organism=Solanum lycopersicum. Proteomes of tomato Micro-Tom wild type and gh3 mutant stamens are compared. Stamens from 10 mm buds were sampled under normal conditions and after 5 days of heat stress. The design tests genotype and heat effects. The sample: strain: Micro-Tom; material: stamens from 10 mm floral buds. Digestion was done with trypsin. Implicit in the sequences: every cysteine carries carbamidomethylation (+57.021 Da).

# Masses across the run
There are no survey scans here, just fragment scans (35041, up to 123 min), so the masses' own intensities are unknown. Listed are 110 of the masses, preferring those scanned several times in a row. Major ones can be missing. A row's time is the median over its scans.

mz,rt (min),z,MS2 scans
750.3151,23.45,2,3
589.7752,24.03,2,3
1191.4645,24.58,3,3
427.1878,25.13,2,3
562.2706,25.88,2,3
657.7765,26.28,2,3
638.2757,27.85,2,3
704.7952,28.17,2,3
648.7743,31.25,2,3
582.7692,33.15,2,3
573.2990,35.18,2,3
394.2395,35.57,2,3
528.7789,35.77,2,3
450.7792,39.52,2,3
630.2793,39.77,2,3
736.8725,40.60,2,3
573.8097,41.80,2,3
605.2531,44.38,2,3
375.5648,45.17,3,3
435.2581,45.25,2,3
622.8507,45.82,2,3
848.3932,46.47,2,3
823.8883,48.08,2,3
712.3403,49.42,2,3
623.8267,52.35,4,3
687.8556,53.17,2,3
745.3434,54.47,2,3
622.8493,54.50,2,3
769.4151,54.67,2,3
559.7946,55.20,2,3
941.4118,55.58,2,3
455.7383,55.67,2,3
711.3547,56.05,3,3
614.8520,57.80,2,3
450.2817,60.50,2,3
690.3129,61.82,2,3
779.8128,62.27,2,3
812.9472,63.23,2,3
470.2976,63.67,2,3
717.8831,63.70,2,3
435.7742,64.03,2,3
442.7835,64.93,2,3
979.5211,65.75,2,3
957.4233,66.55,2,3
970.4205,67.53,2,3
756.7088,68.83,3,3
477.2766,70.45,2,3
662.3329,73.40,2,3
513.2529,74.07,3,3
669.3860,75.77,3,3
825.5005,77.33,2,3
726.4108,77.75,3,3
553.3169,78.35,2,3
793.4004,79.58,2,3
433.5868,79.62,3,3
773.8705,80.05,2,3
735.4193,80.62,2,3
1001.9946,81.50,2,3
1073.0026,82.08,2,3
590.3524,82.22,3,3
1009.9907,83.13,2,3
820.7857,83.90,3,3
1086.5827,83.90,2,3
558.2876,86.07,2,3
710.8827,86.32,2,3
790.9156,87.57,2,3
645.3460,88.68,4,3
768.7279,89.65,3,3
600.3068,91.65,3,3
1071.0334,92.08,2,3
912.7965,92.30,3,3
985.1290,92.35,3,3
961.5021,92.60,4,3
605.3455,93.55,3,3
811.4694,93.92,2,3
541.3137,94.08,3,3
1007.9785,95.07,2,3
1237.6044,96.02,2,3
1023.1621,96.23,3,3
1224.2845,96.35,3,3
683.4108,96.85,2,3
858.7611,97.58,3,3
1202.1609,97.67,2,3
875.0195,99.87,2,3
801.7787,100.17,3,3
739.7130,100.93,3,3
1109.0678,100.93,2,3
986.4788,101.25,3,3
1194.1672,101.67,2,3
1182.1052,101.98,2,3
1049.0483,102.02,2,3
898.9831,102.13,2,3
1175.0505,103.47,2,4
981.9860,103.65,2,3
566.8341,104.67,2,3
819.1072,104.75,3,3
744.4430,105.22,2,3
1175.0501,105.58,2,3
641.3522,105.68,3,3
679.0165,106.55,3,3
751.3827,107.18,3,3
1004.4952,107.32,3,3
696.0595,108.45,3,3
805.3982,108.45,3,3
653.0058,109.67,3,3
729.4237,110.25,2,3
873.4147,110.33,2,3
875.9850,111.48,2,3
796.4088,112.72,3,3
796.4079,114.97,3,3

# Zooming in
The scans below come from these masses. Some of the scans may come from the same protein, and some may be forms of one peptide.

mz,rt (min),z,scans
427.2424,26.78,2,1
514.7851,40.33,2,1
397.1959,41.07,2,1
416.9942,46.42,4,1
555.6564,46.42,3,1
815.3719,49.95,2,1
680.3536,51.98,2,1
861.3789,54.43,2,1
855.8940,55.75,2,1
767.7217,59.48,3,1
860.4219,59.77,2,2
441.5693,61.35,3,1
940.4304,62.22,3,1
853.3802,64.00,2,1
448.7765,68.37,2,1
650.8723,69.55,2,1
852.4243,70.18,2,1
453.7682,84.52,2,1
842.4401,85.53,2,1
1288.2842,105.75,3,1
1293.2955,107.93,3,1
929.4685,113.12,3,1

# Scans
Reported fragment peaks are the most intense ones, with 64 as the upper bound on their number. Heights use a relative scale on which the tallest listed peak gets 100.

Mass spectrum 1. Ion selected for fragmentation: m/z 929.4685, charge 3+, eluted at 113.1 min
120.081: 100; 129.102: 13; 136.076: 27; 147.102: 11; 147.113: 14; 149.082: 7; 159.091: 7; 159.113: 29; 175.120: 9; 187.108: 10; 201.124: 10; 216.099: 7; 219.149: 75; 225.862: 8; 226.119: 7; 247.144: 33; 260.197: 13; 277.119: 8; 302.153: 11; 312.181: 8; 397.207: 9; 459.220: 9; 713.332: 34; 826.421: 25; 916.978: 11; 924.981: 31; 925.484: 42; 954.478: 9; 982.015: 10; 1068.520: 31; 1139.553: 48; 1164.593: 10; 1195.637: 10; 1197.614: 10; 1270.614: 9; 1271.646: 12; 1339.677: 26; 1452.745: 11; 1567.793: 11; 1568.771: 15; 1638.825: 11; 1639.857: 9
Explained peaks: 175.12 y1, 312.18 y2, 713.33 y6, 826.42 y7, 954.48 y8, 1068.52 y9, 1139.55 y10, 1339.68 y12, 1452.75 y13, 1567.79 y14, 1638.83 y15, 924.98 y17 2+, 982.02 y18 2+, 1270.61 y23 2+, 247.14 b2, 219.15 a2, 201.12 int. LS, 216.10 int. SQ, 277.12 int. FE, 302.15 int. MGL, 397.21 int. PLAD, 120.08 F immonium, 925.48 y17 2+ isotope
Assignment: FVMGLFENPLADLSLANQLGSQEHR
Match confidence: 0.99
Source protein: Beta-glucosidase (LOC101266947, A0A3Q7H063)

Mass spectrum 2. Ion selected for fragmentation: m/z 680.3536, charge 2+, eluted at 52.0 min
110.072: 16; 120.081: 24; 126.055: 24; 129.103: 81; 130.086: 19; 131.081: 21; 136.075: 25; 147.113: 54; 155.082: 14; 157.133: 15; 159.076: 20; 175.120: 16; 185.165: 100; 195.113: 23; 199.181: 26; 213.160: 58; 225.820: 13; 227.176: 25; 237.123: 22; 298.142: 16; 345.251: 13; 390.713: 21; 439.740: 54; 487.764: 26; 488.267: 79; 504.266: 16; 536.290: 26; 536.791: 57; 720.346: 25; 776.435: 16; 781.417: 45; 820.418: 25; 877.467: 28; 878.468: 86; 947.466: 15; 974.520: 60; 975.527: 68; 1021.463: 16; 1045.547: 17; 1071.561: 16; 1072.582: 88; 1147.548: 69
Explained peaks: 147.11 y1, 504.27 y4, 720.35 y6, 947.47 y8, 1147.55 y10, 213.16 b2, 129.10 y1-H2O, 130.09 y1-NH3, 185.17 a2
Assignment: VIAENLSEDEIK
Match confidence: 0.90
Source protein: non-specific serine/threonine protein kinase (A0A3Q7GAT4)

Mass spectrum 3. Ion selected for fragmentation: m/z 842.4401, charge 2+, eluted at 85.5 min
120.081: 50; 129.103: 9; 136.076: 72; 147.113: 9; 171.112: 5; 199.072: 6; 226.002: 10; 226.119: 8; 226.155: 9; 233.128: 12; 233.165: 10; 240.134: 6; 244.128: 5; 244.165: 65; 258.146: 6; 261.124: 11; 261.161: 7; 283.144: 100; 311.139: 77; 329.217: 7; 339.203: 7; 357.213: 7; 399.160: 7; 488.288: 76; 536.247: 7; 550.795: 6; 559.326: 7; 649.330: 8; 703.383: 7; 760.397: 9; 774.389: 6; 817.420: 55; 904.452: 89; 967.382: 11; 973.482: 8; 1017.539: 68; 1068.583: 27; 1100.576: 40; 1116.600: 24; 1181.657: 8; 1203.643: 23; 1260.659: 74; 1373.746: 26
Explained peaks: 147.11 y1, 244.17 y2, 488.29 y4, 559.33 y5, 703.38 y7, 760.40 y8, 817.42 y9, 904.45 y10, 1017.54 y11, 1116.60 y12, 1203.64 y13, 1260.66 y14, 1373.75 y15, 311.14 b2, 129.10 y1-H2O, 226.16 y2-H2O, 649.33 b6-H2O, 283.14 a2, 171.11 int. IG, 226.12 int. GSV-H2O, 233.17 int. FI-CO, 240.13 int. IGS-H2O, 244.13 int. GSV, 258.15 int. IGS, 261.16 int. FI, 357.21 int. IGSV, 120.08 F immonium, 136.08 Y immonium
Assignment: YFIGSVLSGGGSAPFPK
Match confidence: 0.99
Source protein: Beta-glucosidase (LOC101266947, A0A3Q7H063)

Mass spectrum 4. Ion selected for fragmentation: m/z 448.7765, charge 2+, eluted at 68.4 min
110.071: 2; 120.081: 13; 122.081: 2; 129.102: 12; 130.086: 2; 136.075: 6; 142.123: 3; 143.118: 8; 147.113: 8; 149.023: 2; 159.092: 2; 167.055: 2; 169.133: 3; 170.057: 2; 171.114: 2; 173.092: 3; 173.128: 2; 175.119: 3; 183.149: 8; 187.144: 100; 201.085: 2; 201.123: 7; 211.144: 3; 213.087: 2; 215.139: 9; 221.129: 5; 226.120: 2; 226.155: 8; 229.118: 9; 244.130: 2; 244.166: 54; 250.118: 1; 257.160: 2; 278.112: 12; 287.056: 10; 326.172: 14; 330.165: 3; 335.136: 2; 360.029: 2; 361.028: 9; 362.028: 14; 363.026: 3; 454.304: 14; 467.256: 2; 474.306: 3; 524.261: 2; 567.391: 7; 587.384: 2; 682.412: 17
Explained peaks: 147.11 y1, 244.17 y2, 454.30 y4, 567.39 y5, 682.41 y6, 215.14 b2, 330.17 b3, 129.10 y1-H2O, 130.09 y1-NH3, 226.16 y2-H2O, 187.14 a2, 183.15 int. LP-CO, 201.12 int. ID-CO, 211.14 int. LP, 229.12 int. ID, 326.17 int. DLP
Assignment: TIDLPLPK
Match confidence: 0.99
Source protein: Pollen Ole e 1 allergen and extensin family protein (LOC101253793, A0A3Q7H2R4)

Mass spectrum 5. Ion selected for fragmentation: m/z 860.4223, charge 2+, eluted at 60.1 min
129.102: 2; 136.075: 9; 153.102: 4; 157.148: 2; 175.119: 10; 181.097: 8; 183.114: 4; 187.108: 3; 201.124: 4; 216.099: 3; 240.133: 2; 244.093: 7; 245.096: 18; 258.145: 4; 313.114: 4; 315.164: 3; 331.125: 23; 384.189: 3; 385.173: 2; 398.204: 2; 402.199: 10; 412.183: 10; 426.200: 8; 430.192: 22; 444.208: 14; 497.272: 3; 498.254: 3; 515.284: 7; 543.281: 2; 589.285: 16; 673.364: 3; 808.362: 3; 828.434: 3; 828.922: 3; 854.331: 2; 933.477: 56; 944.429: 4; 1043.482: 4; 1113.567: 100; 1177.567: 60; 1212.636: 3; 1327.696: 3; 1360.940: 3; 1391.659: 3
Explained peaks: 175.12 y1, 673.36 y6, 933.48 y8, 1177.57 y10, 589.29 y10 2+, 1391.66 y12, 201.12 b2, 258.15 b3, 444.21 b5, 543.28 b6, 1113.57 y10-CH4SO, 1212.64 y11-CH4SO, 183.11 b2-H2O, 240.13 b3-H2O, 426.20 b5-H2O, 515.28 a6, 216.10 int. SGA, 244.09 int. GAD, 245.10 int. PM(ox), 331.13 int. SGAD, 136.08 Y immonium
Assignment: ISGADVPM(ox)PYAANLER
Match confidence: 0.99
Source protein: Pyruvate dehydrogenase E1 component subunit beta (LOC101266731, A0A3Q7HV38)

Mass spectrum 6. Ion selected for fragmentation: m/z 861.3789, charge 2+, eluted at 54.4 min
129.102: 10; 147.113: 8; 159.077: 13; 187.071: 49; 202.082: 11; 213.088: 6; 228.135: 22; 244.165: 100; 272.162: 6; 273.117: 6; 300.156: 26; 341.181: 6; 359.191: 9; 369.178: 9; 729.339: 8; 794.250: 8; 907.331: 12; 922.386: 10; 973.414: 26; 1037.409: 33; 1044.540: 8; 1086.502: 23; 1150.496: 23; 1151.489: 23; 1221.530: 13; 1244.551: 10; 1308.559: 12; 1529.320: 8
Explained peaks: 147.11 y1, 244.17 y2, 359.19 y3, 922.39 y8, 1037.41 y9, 1150.50 y10, 1221.53 y11, 1308.56 y12, 187.07 b2, 300.16 b3, 129.10 y1-H2O, 341.18 y3-H2O, 729.34 y7-CH4SO, 973.41 y9-CH4SO, 159.08 a2, 272.16 a3, 202.08 int. NS, 213.09 int. DP, 228.14 int. LN, 273.12 int. NSA
Assignment: DALNSALDEEM(ox)SADPK
Match confidence: 0.99
Source protein: Pyruvate dehydrogenase E1 component subunit beta (LOC101266731, A0A3Q7HV38)

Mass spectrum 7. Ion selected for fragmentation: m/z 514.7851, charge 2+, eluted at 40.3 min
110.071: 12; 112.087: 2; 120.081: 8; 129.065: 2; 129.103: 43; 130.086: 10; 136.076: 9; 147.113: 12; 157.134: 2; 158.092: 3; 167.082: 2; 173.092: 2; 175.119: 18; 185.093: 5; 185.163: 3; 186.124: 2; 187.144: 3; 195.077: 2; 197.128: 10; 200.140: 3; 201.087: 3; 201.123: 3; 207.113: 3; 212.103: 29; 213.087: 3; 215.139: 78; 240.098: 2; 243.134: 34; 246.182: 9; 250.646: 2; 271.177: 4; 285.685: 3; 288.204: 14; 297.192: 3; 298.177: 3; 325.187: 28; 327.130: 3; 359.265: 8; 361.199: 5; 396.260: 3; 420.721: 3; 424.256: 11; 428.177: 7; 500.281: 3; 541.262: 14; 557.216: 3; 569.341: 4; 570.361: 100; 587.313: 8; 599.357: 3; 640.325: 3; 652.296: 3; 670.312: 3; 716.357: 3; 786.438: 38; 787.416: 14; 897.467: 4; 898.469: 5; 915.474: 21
Explained peaks: 147.11 y1, 246.18 y2, 359.27 y3, 570.36 y5, 285.69 y5 2+, 786.44 y7, 915.47 y8, 243.13 b2, 670.31 b6, 129.10 y1-H2O, 130.09 y1-NH3, 897.47 y8-H2O, 652.30 b6-H2O, 215.14 a2, 185.09 int. DP-CO, 212.10 int. PN, 213.09 int. DP, 325.19 int. PNI, 327.13 int. DPN, 424.26 int. PNIV, 428.18 int. TDPN, 898.47 y8-H2O isotope
Assignment: IETDPNIVK
Match confidence: 0.99
Source protein: Pollen Ole e 1 allergen and extensin family protein (LOC101253793, A0A3Q7H2R4)

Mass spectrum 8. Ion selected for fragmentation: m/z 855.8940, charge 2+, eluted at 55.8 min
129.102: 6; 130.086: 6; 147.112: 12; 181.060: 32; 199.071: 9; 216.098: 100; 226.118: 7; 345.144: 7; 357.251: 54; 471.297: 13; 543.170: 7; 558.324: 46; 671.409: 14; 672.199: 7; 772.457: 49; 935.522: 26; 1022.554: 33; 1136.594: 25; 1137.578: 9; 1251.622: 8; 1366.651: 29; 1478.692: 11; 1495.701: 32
Explained peaks: 147.11 y1, 357.25 y3, 471.30 y4, 558.32 y5, 671.41 y6, 772.46 y7, 935.52 y8, 1022.55 y9, 1136.59 y10, 1251.62 y11, 1366.65 y12, 1495.70 y13, 216.10 b2, 345.14 b3, 129.10 y1-H2O, 130.09 y1-NH3, 199.07 b2-NH3
Assignment: SQEDDNSYTISNPLK
Match confidence: 0.99
Source protein: Pollen Ole e 1 allergen and extensin family protein (LOC101253793, A0A3Q7H2R4)

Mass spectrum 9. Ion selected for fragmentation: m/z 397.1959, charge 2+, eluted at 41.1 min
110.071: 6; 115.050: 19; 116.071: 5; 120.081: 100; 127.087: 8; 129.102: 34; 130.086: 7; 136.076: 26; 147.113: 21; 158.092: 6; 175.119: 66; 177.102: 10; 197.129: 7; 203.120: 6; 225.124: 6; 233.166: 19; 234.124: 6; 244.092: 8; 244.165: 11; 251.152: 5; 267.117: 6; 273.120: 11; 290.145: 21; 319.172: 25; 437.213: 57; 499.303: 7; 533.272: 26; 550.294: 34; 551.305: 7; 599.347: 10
Explained peaks: 175.12 y1, 290.15 y2, 437.21 y3, 550.29 y4, 115.05 b2, 244.09 b3, 158.09 y1-NH3, 273.12 y2-NH3, 533.27 y4-NH3, 120.08 F immonium
Assignment: GGELFDR
Match confidence: 0.99
Source protein: non-specific serine/threonine protein kinase (A0A3Q7GAT4)

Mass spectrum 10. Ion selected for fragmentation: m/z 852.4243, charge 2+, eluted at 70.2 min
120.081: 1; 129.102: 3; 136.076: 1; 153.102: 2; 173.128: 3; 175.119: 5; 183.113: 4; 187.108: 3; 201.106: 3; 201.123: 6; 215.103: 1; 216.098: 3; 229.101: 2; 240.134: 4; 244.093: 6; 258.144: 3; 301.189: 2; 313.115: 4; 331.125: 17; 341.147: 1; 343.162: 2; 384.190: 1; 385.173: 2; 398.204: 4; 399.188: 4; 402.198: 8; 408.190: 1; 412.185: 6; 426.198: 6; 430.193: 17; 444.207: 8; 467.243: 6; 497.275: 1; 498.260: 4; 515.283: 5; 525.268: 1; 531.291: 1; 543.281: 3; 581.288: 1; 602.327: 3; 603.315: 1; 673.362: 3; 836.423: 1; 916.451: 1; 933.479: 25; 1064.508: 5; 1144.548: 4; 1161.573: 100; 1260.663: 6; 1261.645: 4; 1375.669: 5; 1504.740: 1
Against scan 5, this peptide measures about 16.00 Da lighter. Recurring here: that scan's b2, b3, b5, b6, y1, y6 and y8. Shifted by that mass, divided by the ion's charge: scan 5's y10 to 1161.57, y10 2+ to 581.29, y12 to 1375.67.
Explained peaks: 175.12 y1, 531.29 y4, 602.33 y5, 673.36 y6, 836.42 y7, 933.48 y8, 467.24 y8 2+, 1064.51 y9, 1161.57 y10, 581.29 y10 2+, 1375.67 y12, 201.12 b2, 258.14 b3, 444.21 b5, 543.28 b6, 916.45 y8-NH3, 1144.55 y10-NH3, 183.11 b2-H2O, 240.13 b3-H2O, 426.20 b5-H2O, 525.27 b6-H2O, 173.13 a2, 515.28 a6, 187.11 int. DV-CO, 201.11 int. PM-CO, 215.10 int. DV, 216.10 int. SGA, 229.10 int. PM, 244.09 int. GAD, 331.13 int. SGAD, 343.16 int. GADV, 136.08 Y immonium
Assignment: ISGADVPMPYAANLER
Match confidence: 0.99
Source protein: Pyruvate dehydrogenase E1 component subunit beta (LOC101266731, A0A3Q7HV38)

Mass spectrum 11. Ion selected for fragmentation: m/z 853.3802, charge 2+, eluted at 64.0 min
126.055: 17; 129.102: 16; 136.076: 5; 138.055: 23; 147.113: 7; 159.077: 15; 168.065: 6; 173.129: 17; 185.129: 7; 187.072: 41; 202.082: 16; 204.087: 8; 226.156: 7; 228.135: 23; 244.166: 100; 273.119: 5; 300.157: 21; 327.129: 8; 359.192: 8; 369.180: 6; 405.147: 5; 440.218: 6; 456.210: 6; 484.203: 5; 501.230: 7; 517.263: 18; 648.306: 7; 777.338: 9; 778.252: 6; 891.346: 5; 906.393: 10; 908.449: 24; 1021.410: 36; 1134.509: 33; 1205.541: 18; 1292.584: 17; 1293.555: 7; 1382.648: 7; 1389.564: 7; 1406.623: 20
Against scan 6, this peptide measures about 16.00 Da lighter. Recurring here: scan 6's b2, b3, y1, y2 and y3. Moved by the same mass: scan 6's y8 to 906.39, y9 to 1021.41, y10 to 1134.51, y11 to 1205.54, y12 to 1292.58.
Explained peaks: 147.11 y1, 244.17 y2, 359.19 y3, 517.26 y5, 648.31 y6, 777.34 y7, 906.39 y8, 1021.41 y9, 1134.51 y10, 1205.54 y11, 1292.58 y12, 1406.62 y13, 187.07 b2, 300.16 b3, 501.23 b5, 129.10 y1-H2O, 226.16 y2-H2O, 1389.56 y13-NH3, 484.20 b5-NH3, 159.08 a2, 185.13 int. AL, 202.08 int. NS, 228.14 int. LN, 273.12 int. NSA, 405.15 int. MSAD
Assignment: DALNSALDEEMSADPK
Match confidence: 0.99
Source protein: Pyruvate dehydrogenase E1 component subunit beta (LOC101266731, A0A3Q7HV38)

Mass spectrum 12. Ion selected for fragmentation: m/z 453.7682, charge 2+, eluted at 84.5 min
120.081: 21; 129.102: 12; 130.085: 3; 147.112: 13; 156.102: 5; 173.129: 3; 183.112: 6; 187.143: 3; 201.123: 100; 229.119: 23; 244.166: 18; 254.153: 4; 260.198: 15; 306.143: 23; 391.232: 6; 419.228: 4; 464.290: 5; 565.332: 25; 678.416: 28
Explained peaks: 147.11 y1, 260.20 y2, 464.29 y4, 565.33 y5, 678.42 y6, 229.12 b2, 129.10 y1-H2O, 130.09 y1-NH3, 201.12 a2, 306.14 int. TGF, 419.23 int. ITGF, 120.08 F immonium
Assignment: DLITGFLK
Match confidence: 0.99
Source protein: Beta-glucosidase (LOC101266947, A0A3Q7H063)

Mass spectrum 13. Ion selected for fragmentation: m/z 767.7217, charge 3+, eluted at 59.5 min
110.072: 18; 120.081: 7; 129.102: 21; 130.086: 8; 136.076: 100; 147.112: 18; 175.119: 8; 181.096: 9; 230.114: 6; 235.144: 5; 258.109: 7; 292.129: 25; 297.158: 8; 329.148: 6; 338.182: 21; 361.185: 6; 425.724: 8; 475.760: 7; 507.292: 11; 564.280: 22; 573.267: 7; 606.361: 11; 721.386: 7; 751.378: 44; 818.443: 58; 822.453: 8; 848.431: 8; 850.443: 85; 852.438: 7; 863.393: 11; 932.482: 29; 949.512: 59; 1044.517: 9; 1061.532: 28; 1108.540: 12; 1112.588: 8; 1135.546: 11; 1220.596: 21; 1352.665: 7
Explained peaks: 147.11 y1, 507.29 y4, 606.36 y5, 721.39 y6, 818.44 y7, 932.48 y8, 1061.53 y9, 1352.67 y11, 338.18 b3, 751.38 b7, 850.44 b8, 425.72 b8 2+, 949.51 b9, 1112.59 b10, 129.10 y1-H2O, 130.09 y1-NH3, 1044.52 y9-NH3, 822.45 a8, 230.11 int. TQ, 258.11 int. QE, 292.13 int. YQ, 329.15 int. DVN, 361.19 int. VNF, 573.27 int. PDVNF, 110.07 H immonium, 120.08 F immonium, 136.08 Y immonium
Assignment: TVHPSTQVVYQENPDVNFVK
Match confidence: 0.99
Source protein: Beta-glucosidase (LOC101266947, A0A3Q7H063)

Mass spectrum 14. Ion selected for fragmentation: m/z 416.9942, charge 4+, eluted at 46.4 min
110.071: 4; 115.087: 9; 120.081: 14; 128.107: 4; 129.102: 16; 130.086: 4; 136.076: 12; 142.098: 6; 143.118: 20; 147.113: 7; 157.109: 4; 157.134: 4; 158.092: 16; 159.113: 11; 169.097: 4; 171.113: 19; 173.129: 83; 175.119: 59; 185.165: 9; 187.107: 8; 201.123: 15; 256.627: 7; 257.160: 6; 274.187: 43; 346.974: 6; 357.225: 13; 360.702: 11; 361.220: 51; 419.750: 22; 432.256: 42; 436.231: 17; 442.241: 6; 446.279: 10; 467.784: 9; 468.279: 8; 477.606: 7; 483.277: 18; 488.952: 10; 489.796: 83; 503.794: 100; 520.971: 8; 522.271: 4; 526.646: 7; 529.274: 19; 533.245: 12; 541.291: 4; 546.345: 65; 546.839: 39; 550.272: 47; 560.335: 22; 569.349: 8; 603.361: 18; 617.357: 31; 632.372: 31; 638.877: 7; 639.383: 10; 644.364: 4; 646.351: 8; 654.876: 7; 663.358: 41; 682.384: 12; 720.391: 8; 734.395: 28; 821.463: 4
Explained peaks: 175.12 y1, 274.19 y2, 361.22 y3, 432.26 y4, 654.88 y12 2+, 488.95 y13 3+, 526.65 y14 3+, 201.12 b2, 357.23 b3, 682.38 b6, 419.75 b7 2+, 468.28 b8 2+, 503.79 b9 2+, 560.34 b10 2+, 617.36 b11 2+, 157.11 y1-H2O, 158.09 y1-NH3, 257.16 y2-NH3, 529.27 y5-NH3, 541.29 y10-NH3 2+, 821.46 b7-NH3, 644.36 b12-NH3 2+, 173.13 a2, 159.11 int. SV-CO, 169.10 int. PA, 187.11 int. SV
Assignment: SIRPLDRPAINASVR
Match confidence: 0.99
Source protein: Pyruvate dehydrogenase E1 component subunit beta (LOC101266731, A0A3Q7HV38)

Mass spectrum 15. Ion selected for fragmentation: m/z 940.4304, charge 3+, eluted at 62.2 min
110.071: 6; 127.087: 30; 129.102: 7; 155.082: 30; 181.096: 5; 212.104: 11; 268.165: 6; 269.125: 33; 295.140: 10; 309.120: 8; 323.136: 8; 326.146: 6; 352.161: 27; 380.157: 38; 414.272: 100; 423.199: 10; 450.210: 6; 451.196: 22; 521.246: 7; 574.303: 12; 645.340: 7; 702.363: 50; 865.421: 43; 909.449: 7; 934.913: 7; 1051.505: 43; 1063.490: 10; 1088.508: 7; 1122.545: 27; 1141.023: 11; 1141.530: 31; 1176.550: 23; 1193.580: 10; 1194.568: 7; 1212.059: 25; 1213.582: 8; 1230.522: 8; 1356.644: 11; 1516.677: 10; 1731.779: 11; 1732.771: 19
Explained peaks: 414.27 y4, 574.30 y5, 645.34 y6, 702.36 y7, 865.42 y8, 1051.51 y9, 1122.55 y10, 1193.58 y11, 1356.64 y12, 1516.68 y13, 1731.78 y15, 934.91 y16 2+, 1141.02 y21 2+, 1212.06 y23 2+, 155.08 b2, 269.13 b3, 326.15 b4, 129.10 y1-H2O, 309.12 b4-NH3, 380.16 b5-NH3, 450.21 b6-H2O, 451.20 b6-NH3, 521.25 b7-H2O, 127.09 a2, 212.10 int. PN, 268.17 int. PGL, 110.07 H immonium, 1732.77 y15 isotope
Assignment: GPNGAAAGVGAQHSQCYAAWYGACPGLK
Match confidence: 0.99
Source protein: Pyruvate dehydrogenase E1 component subunit beta (LOC101266731, A0A3Q7HV38)

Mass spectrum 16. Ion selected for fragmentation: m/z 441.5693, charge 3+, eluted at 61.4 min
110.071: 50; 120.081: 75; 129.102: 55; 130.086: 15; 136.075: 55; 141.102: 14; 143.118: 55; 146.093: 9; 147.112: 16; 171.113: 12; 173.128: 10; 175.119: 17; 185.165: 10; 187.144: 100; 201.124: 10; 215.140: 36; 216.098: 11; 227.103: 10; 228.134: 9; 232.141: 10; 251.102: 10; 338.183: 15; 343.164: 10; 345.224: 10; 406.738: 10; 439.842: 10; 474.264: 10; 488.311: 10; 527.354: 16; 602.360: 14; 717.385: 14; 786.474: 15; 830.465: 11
Explained peaks: 175.12 y1, 232.14 y2, 345.22 y3, 474.26 y4, 602.36 y5, 717.39 y6, 830.47 y7, 215.14 b2, 406.74 y7-H2O 2+, 187.14 a2, 136.08 Y immonium
Assignment: TLYDLDKELGR
Match confidence: 0.99
Source protein: non-specific serine/threonine protein kinase (A0A3Q7GAT4)

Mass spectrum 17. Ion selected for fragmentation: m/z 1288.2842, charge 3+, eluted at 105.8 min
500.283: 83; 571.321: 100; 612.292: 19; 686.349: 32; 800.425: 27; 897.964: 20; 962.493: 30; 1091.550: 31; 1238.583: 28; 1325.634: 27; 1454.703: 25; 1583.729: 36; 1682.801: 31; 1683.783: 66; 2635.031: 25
Explained peaks: 500.28 y4, 571.32 y5, 686.35 y6, 962.49 y8, 1091.55 y9, 1238.58 y10, 1325.63 y11, 1454.70 y12, 1583.73 y13, 1682.80 y14
Assignment: LVTVEEGFPQHGVGAEICASVVEESFEYLDAPVER
Match confidence: 0.90
Source protein: Pyruvate dehydrogenase E1 component subunit beta (LOC101266731, A0A3Q7HV38)

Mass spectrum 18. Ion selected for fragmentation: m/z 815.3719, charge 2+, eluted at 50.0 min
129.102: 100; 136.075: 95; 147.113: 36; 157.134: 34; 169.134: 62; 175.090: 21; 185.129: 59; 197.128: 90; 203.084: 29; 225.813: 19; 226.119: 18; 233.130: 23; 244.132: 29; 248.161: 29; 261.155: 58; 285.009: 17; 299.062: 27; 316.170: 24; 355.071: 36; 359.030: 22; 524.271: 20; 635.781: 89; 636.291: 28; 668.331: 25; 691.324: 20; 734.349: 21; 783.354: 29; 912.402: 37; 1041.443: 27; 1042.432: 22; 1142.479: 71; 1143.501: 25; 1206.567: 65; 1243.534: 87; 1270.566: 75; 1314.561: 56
Explained peaks: 147.11 y1, 248.16 y2, 524.27 y4, 668.33 y6, 783.35 y7, 912.40 y8, 1041.44 y9, 1142.48 y10, 1243.53 y11, 1314.56 y12, 185.13 b2, 316.17 b3, 129.10 y1-H2O, 157.13 a2
Assignment: LAMATTEEDGSFETK
Match confidence: 0.99
Source protein: Pollen Ole e 1 allergen and extensin family protein (LOC101253793, A0A3Q7H2R4)

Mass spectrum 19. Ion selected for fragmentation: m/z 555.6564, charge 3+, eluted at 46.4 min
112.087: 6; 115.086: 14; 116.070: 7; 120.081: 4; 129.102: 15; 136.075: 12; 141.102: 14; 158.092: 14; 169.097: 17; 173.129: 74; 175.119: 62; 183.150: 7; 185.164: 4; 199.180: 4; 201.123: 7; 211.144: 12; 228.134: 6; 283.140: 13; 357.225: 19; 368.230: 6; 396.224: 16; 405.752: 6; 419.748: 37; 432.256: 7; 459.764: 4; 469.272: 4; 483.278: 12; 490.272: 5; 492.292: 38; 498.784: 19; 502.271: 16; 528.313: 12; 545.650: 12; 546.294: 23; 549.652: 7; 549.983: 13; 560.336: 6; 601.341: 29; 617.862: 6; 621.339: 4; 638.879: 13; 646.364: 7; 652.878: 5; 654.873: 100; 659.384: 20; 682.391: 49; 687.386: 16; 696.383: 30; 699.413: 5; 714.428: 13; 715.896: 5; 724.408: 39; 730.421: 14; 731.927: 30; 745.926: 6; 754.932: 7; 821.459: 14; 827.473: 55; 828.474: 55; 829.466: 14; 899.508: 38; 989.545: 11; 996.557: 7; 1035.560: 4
Same neutral mass as scan 14, at another charge and at about the same time. The peaks in common include that scan's b2, b3, b6, b7 2+, b10 2+, y1, y4 and y12 2+.
Explained peaks: 175.12 y1, 432.26 y4, 546.29 y5, 659.38 y6, 730.42 y7, 827.47 y8, 492.29 y9 2+, 654.87 y12 2+, 201.12 b2, 357.23 b3, 682.39 b6, 419.75 b7 2+, 560.34 b10 2+, 652.88 b12 2+, 745.93 b14 2+, 158.09 y1-NH3, 646.36 y12-NH3 2+, 724.41 y13-NH3 2+, 821.46 b7-NH3, 459.76 b8-NH3 2+, 989.55 b9-NH3, 687.39 b13-H2O 2+, 173.13 a2, 549.65 prec-H2O 3+, 549.98 prec-NH3 3+, 141.10 int. PA-CO, 169.10 int. PA, 228.13 int. IN, 112.09 R-NH3 immonium
Assignment: SIRPLDRPAINASVR
Match confidence: 0.99
Source protein: Pyruvate dehydrogenase E1 component subunit beta (LOC101266731, A0A3Q7HV38)
Another precursor seems to contribute: LPANLVQAQR (2+, m/z 555.32): 211.14 b2, 396.22 b4, 502.27 y4, 601.34 y5, 714.43 y6, 828.47 y7, 899.51 y8, 996.56 y9

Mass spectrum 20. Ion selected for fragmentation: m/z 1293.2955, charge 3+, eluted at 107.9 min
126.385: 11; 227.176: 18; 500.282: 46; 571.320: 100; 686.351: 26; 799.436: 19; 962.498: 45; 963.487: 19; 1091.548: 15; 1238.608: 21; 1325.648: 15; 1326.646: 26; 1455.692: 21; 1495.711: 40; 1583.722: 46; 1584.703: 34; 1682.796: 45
Explained peaks: 500.28 y4, 571.32 y5, 686.35 y6, 799.44 y7, 962.50 y8, 1091.55 y9, 1238.61 y10, 1325.65 y11, 1583.72 y13, 1682.80 y14, 227.18 b2, 1326.65 y11 isotope
Assignment: LLTVEEGFPQHGVGAEICASVVEESFEYLDAPVER picked at isotope +1
Match confidence: 0.90
Source protein: a variant or close relative of Pyruvate dehydrogenase E1 component subunit beta (LOC101266731, A0A3Q7HV38)

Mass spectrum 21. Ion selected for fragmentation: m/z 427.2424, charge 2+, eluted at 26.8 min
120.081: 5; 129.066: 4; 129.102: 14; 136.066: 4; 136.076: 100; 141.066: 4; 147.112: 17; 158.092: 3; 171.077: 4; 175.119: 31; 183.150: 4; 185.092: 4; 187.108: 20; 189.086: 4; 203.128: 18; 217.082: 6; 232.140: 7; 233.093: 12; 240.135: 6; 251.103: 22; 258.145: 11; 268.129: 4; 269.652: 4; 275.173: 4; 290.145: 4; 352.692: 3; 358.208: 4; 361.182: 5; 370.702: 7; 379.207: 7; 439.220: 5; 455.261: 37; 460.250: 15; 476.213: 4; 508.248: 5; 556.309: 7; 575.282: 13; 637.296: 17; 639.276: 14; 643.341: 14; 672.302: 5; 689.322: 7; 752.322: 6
Explained peaks: 147.11 y1, 358.21 y3, 455.26 y4, 556.31 y5, 643.34 y6, 370.70 y7 2+, 129.10 y1-H2O, 269.65 y5-H2O 2+, 183.15 a2
Assignment: LPSTPPNK
Match confidence: 0.99
Source protein: Pollen Ole e 1 allergen and extensin family protein (LOC101253793, A0A3Q7H2R4)
Another precursor seems to contribute: TDEEFGR (2+, m/z 427.19): 175.12 y1, 217.08 b2, 232.14 y2, 379.21 y3, 508.25 y4, 637.30 y5, 752.32 y6

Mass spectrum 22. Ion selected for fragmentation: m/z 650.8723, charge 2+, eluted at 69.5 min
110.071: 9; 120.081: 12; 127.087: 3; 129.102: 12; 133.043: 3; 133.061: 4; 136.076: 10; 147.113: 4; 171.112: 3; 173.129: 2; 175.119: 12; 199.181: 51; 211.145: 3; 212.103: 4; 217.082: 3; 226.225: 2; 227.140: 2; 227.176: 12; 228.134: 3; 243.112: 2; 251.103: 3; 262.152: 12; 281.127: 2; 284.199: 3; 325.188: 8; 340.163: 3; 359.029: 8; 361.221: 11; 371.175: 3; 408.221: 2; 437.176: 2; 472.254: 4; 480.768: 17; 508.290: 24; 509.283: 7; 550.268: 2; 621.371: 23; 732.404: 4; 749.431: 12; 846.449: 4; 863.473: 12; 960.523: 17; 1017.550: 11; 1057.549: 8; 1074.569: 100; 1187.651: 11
Explained peaks: 175.12 y1, 262.15 y2, 361.22 y3, 508.29 y4, 621.37 y5, 749.43 y6, 863.47 y7, 960.52 y8, 480.77 y8 2+, 1017.55 y9, 509.28 y9 2+, 1074.57 y10, 1187.65 y11, 227.18 b2, 284.20 b3, 732.40 y6-NH3, 846.45 y7-NH3, 472.25 y8-NH3 2+, 1057.55 y10-NH3, 199.18 a2, 171.11 int. LG, 212.10 int. PN, 228.13 int. LGG, 325.19 int. LGGP, 340.16 int. PNQ, 120.08 F immonium
Assignment: ILGGPNQLFVSR
Match confidence: 0.99
Source protein: Pollen Ole e 1 allergen and extensin family protein (LOC101253793, A0A3Q7H2R4)

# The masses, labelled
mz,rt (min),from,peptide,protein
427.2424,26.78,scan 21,LPSTPPNK,Pollen Ole e 1 allergen and extensin family protein (A0A3Q7H2R4)
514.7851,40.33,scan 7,IETDPNIVK,Pollen Ole e 1 allergen and extensin family protein (A0A3Q7H2R4)
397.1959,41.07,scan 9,GGELFDR,non-specific serine/threonine protein kinase (A0A3Q7GAT4)
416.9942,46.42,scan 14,SIRPLDRPAINASVR,Pyruvate dehydrogenase E1 component subunit beta (A0A3Q7HV38)
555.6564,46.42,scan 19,SIRPLDRPAINASVR,Pyruvate dehydrogenase E1 component subunit beta (A0A3Q7HV38)
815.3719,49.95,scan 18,LAMATTEEDGSFETK,Pollen Ole e 1 allergen and extensin family protein (A0A3Q7H2R4)
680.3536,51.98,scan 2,VIAENLSEDEIK,non-specific serine/threonine protein kinase (A0A3Q7GAT4)
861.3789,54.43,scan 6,DALNSALDEEM(ox)SADPK,Pyruvate dehydrogenase E1 component subunit beta (A0A3Q7HV38)
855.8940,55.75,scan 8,SQEDDNSYTISNPLK,Pollen Ole e 1 allergen and extensin family protein (A0A3Q7H2R4)
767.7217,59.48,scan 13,TVHPSTQVVYQENPDVNFVK,Beta-glucosidase (A0A3Q7H063)
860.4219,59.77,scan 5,ISGADVPM(ox)PYAANLER,Pyruvate dehydrogenase E1 component subunit beta (A0A3Q7HV38)
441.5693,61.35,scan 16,TLYDLDKELGR,non-specific serine/threonine protein kinase (A0A3Q7GAT4)
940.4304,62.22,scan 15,GPNGAAAGVGAQHSQCYAAWYGACPGLK,Pyruvate dehydrogenase E1 component subunit beta (A0A3Q7HV38)
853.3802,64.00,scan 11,DALNSALDEEMSADPK,Pyruvate dehydrogenase E1 component subunit beta (A0A3Q7HV38)
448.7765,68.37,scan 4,TIDLPLPK,Pollen Ole e 1 allergen and extensin family protein (A0A3Q7H2R4)
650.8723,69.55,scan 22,ILGGPNQLFVSR,Pollen Ole e 1 allergen and extensin family protein (A0A3Q7H2R4)
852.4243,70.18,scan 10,ISGADVPMPYAANLER,Pyruvate dehydrogenase E1 component subunit beta (A0A3Q7HV38)
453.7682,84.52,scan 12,DLITGFLK,Beta-glucosidase (A0A3Q7H063)
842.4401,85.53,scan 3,YFIGSVLSGGGSAPFPK,Beta-glucosidase (A0A3Q7H063)
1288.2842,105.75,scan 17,LVTVEEGFPQHGVGAEICASVVEESFEYLDAPVER,Pyruvate dehydrogenase E1 component subunit beta (A0A3Q7HV38)
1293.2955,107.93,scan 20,LLTVEEGFPQHGVGAEICASVVEESFEYLDAPVER picked at isotope +1,a variant or close relative of Pyruvate dehydrogenase E1 component subunit beta (A0A3Q7HV38)
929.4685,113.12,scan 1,FVMGLFENPLADLSLANQLGSQEHR,Beta-glucosidase (A0A3Q7H063)

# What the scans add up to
- Scans 1, 3, 12 and 13: 4 peptides of Beta-glucosidase (LOC101266947, A0A3Q7H063). These scans cover residues 68-84, 286-293, 374-398 and 474-493 of its 624 residues.
- Scans 2, 9 and 16: 3 peptides of non-specific serine/threonine protein kinase (A0A3Q7GAT4). These scans cover residues 71-81, 156-162 and 366-377 of its 1020 residues.
- Scans 4, 7, 8, 18, 21 and 22: 6 peptides of Pollen Ole e 1 allergen and extensin family protein (LOC101253793, A0A3Q7H2R4). These scans cover residues 57-79, 84-119 and 144-151 of its 171 residues.
- Scans 5, 6, 10, 11, 14, 15, 17, 19 and 20: 6 peptides of Pyruvate dehydrogenase E1 component subunit beta (LOC101266731, A0A3Q7HV38) or of its close relatives.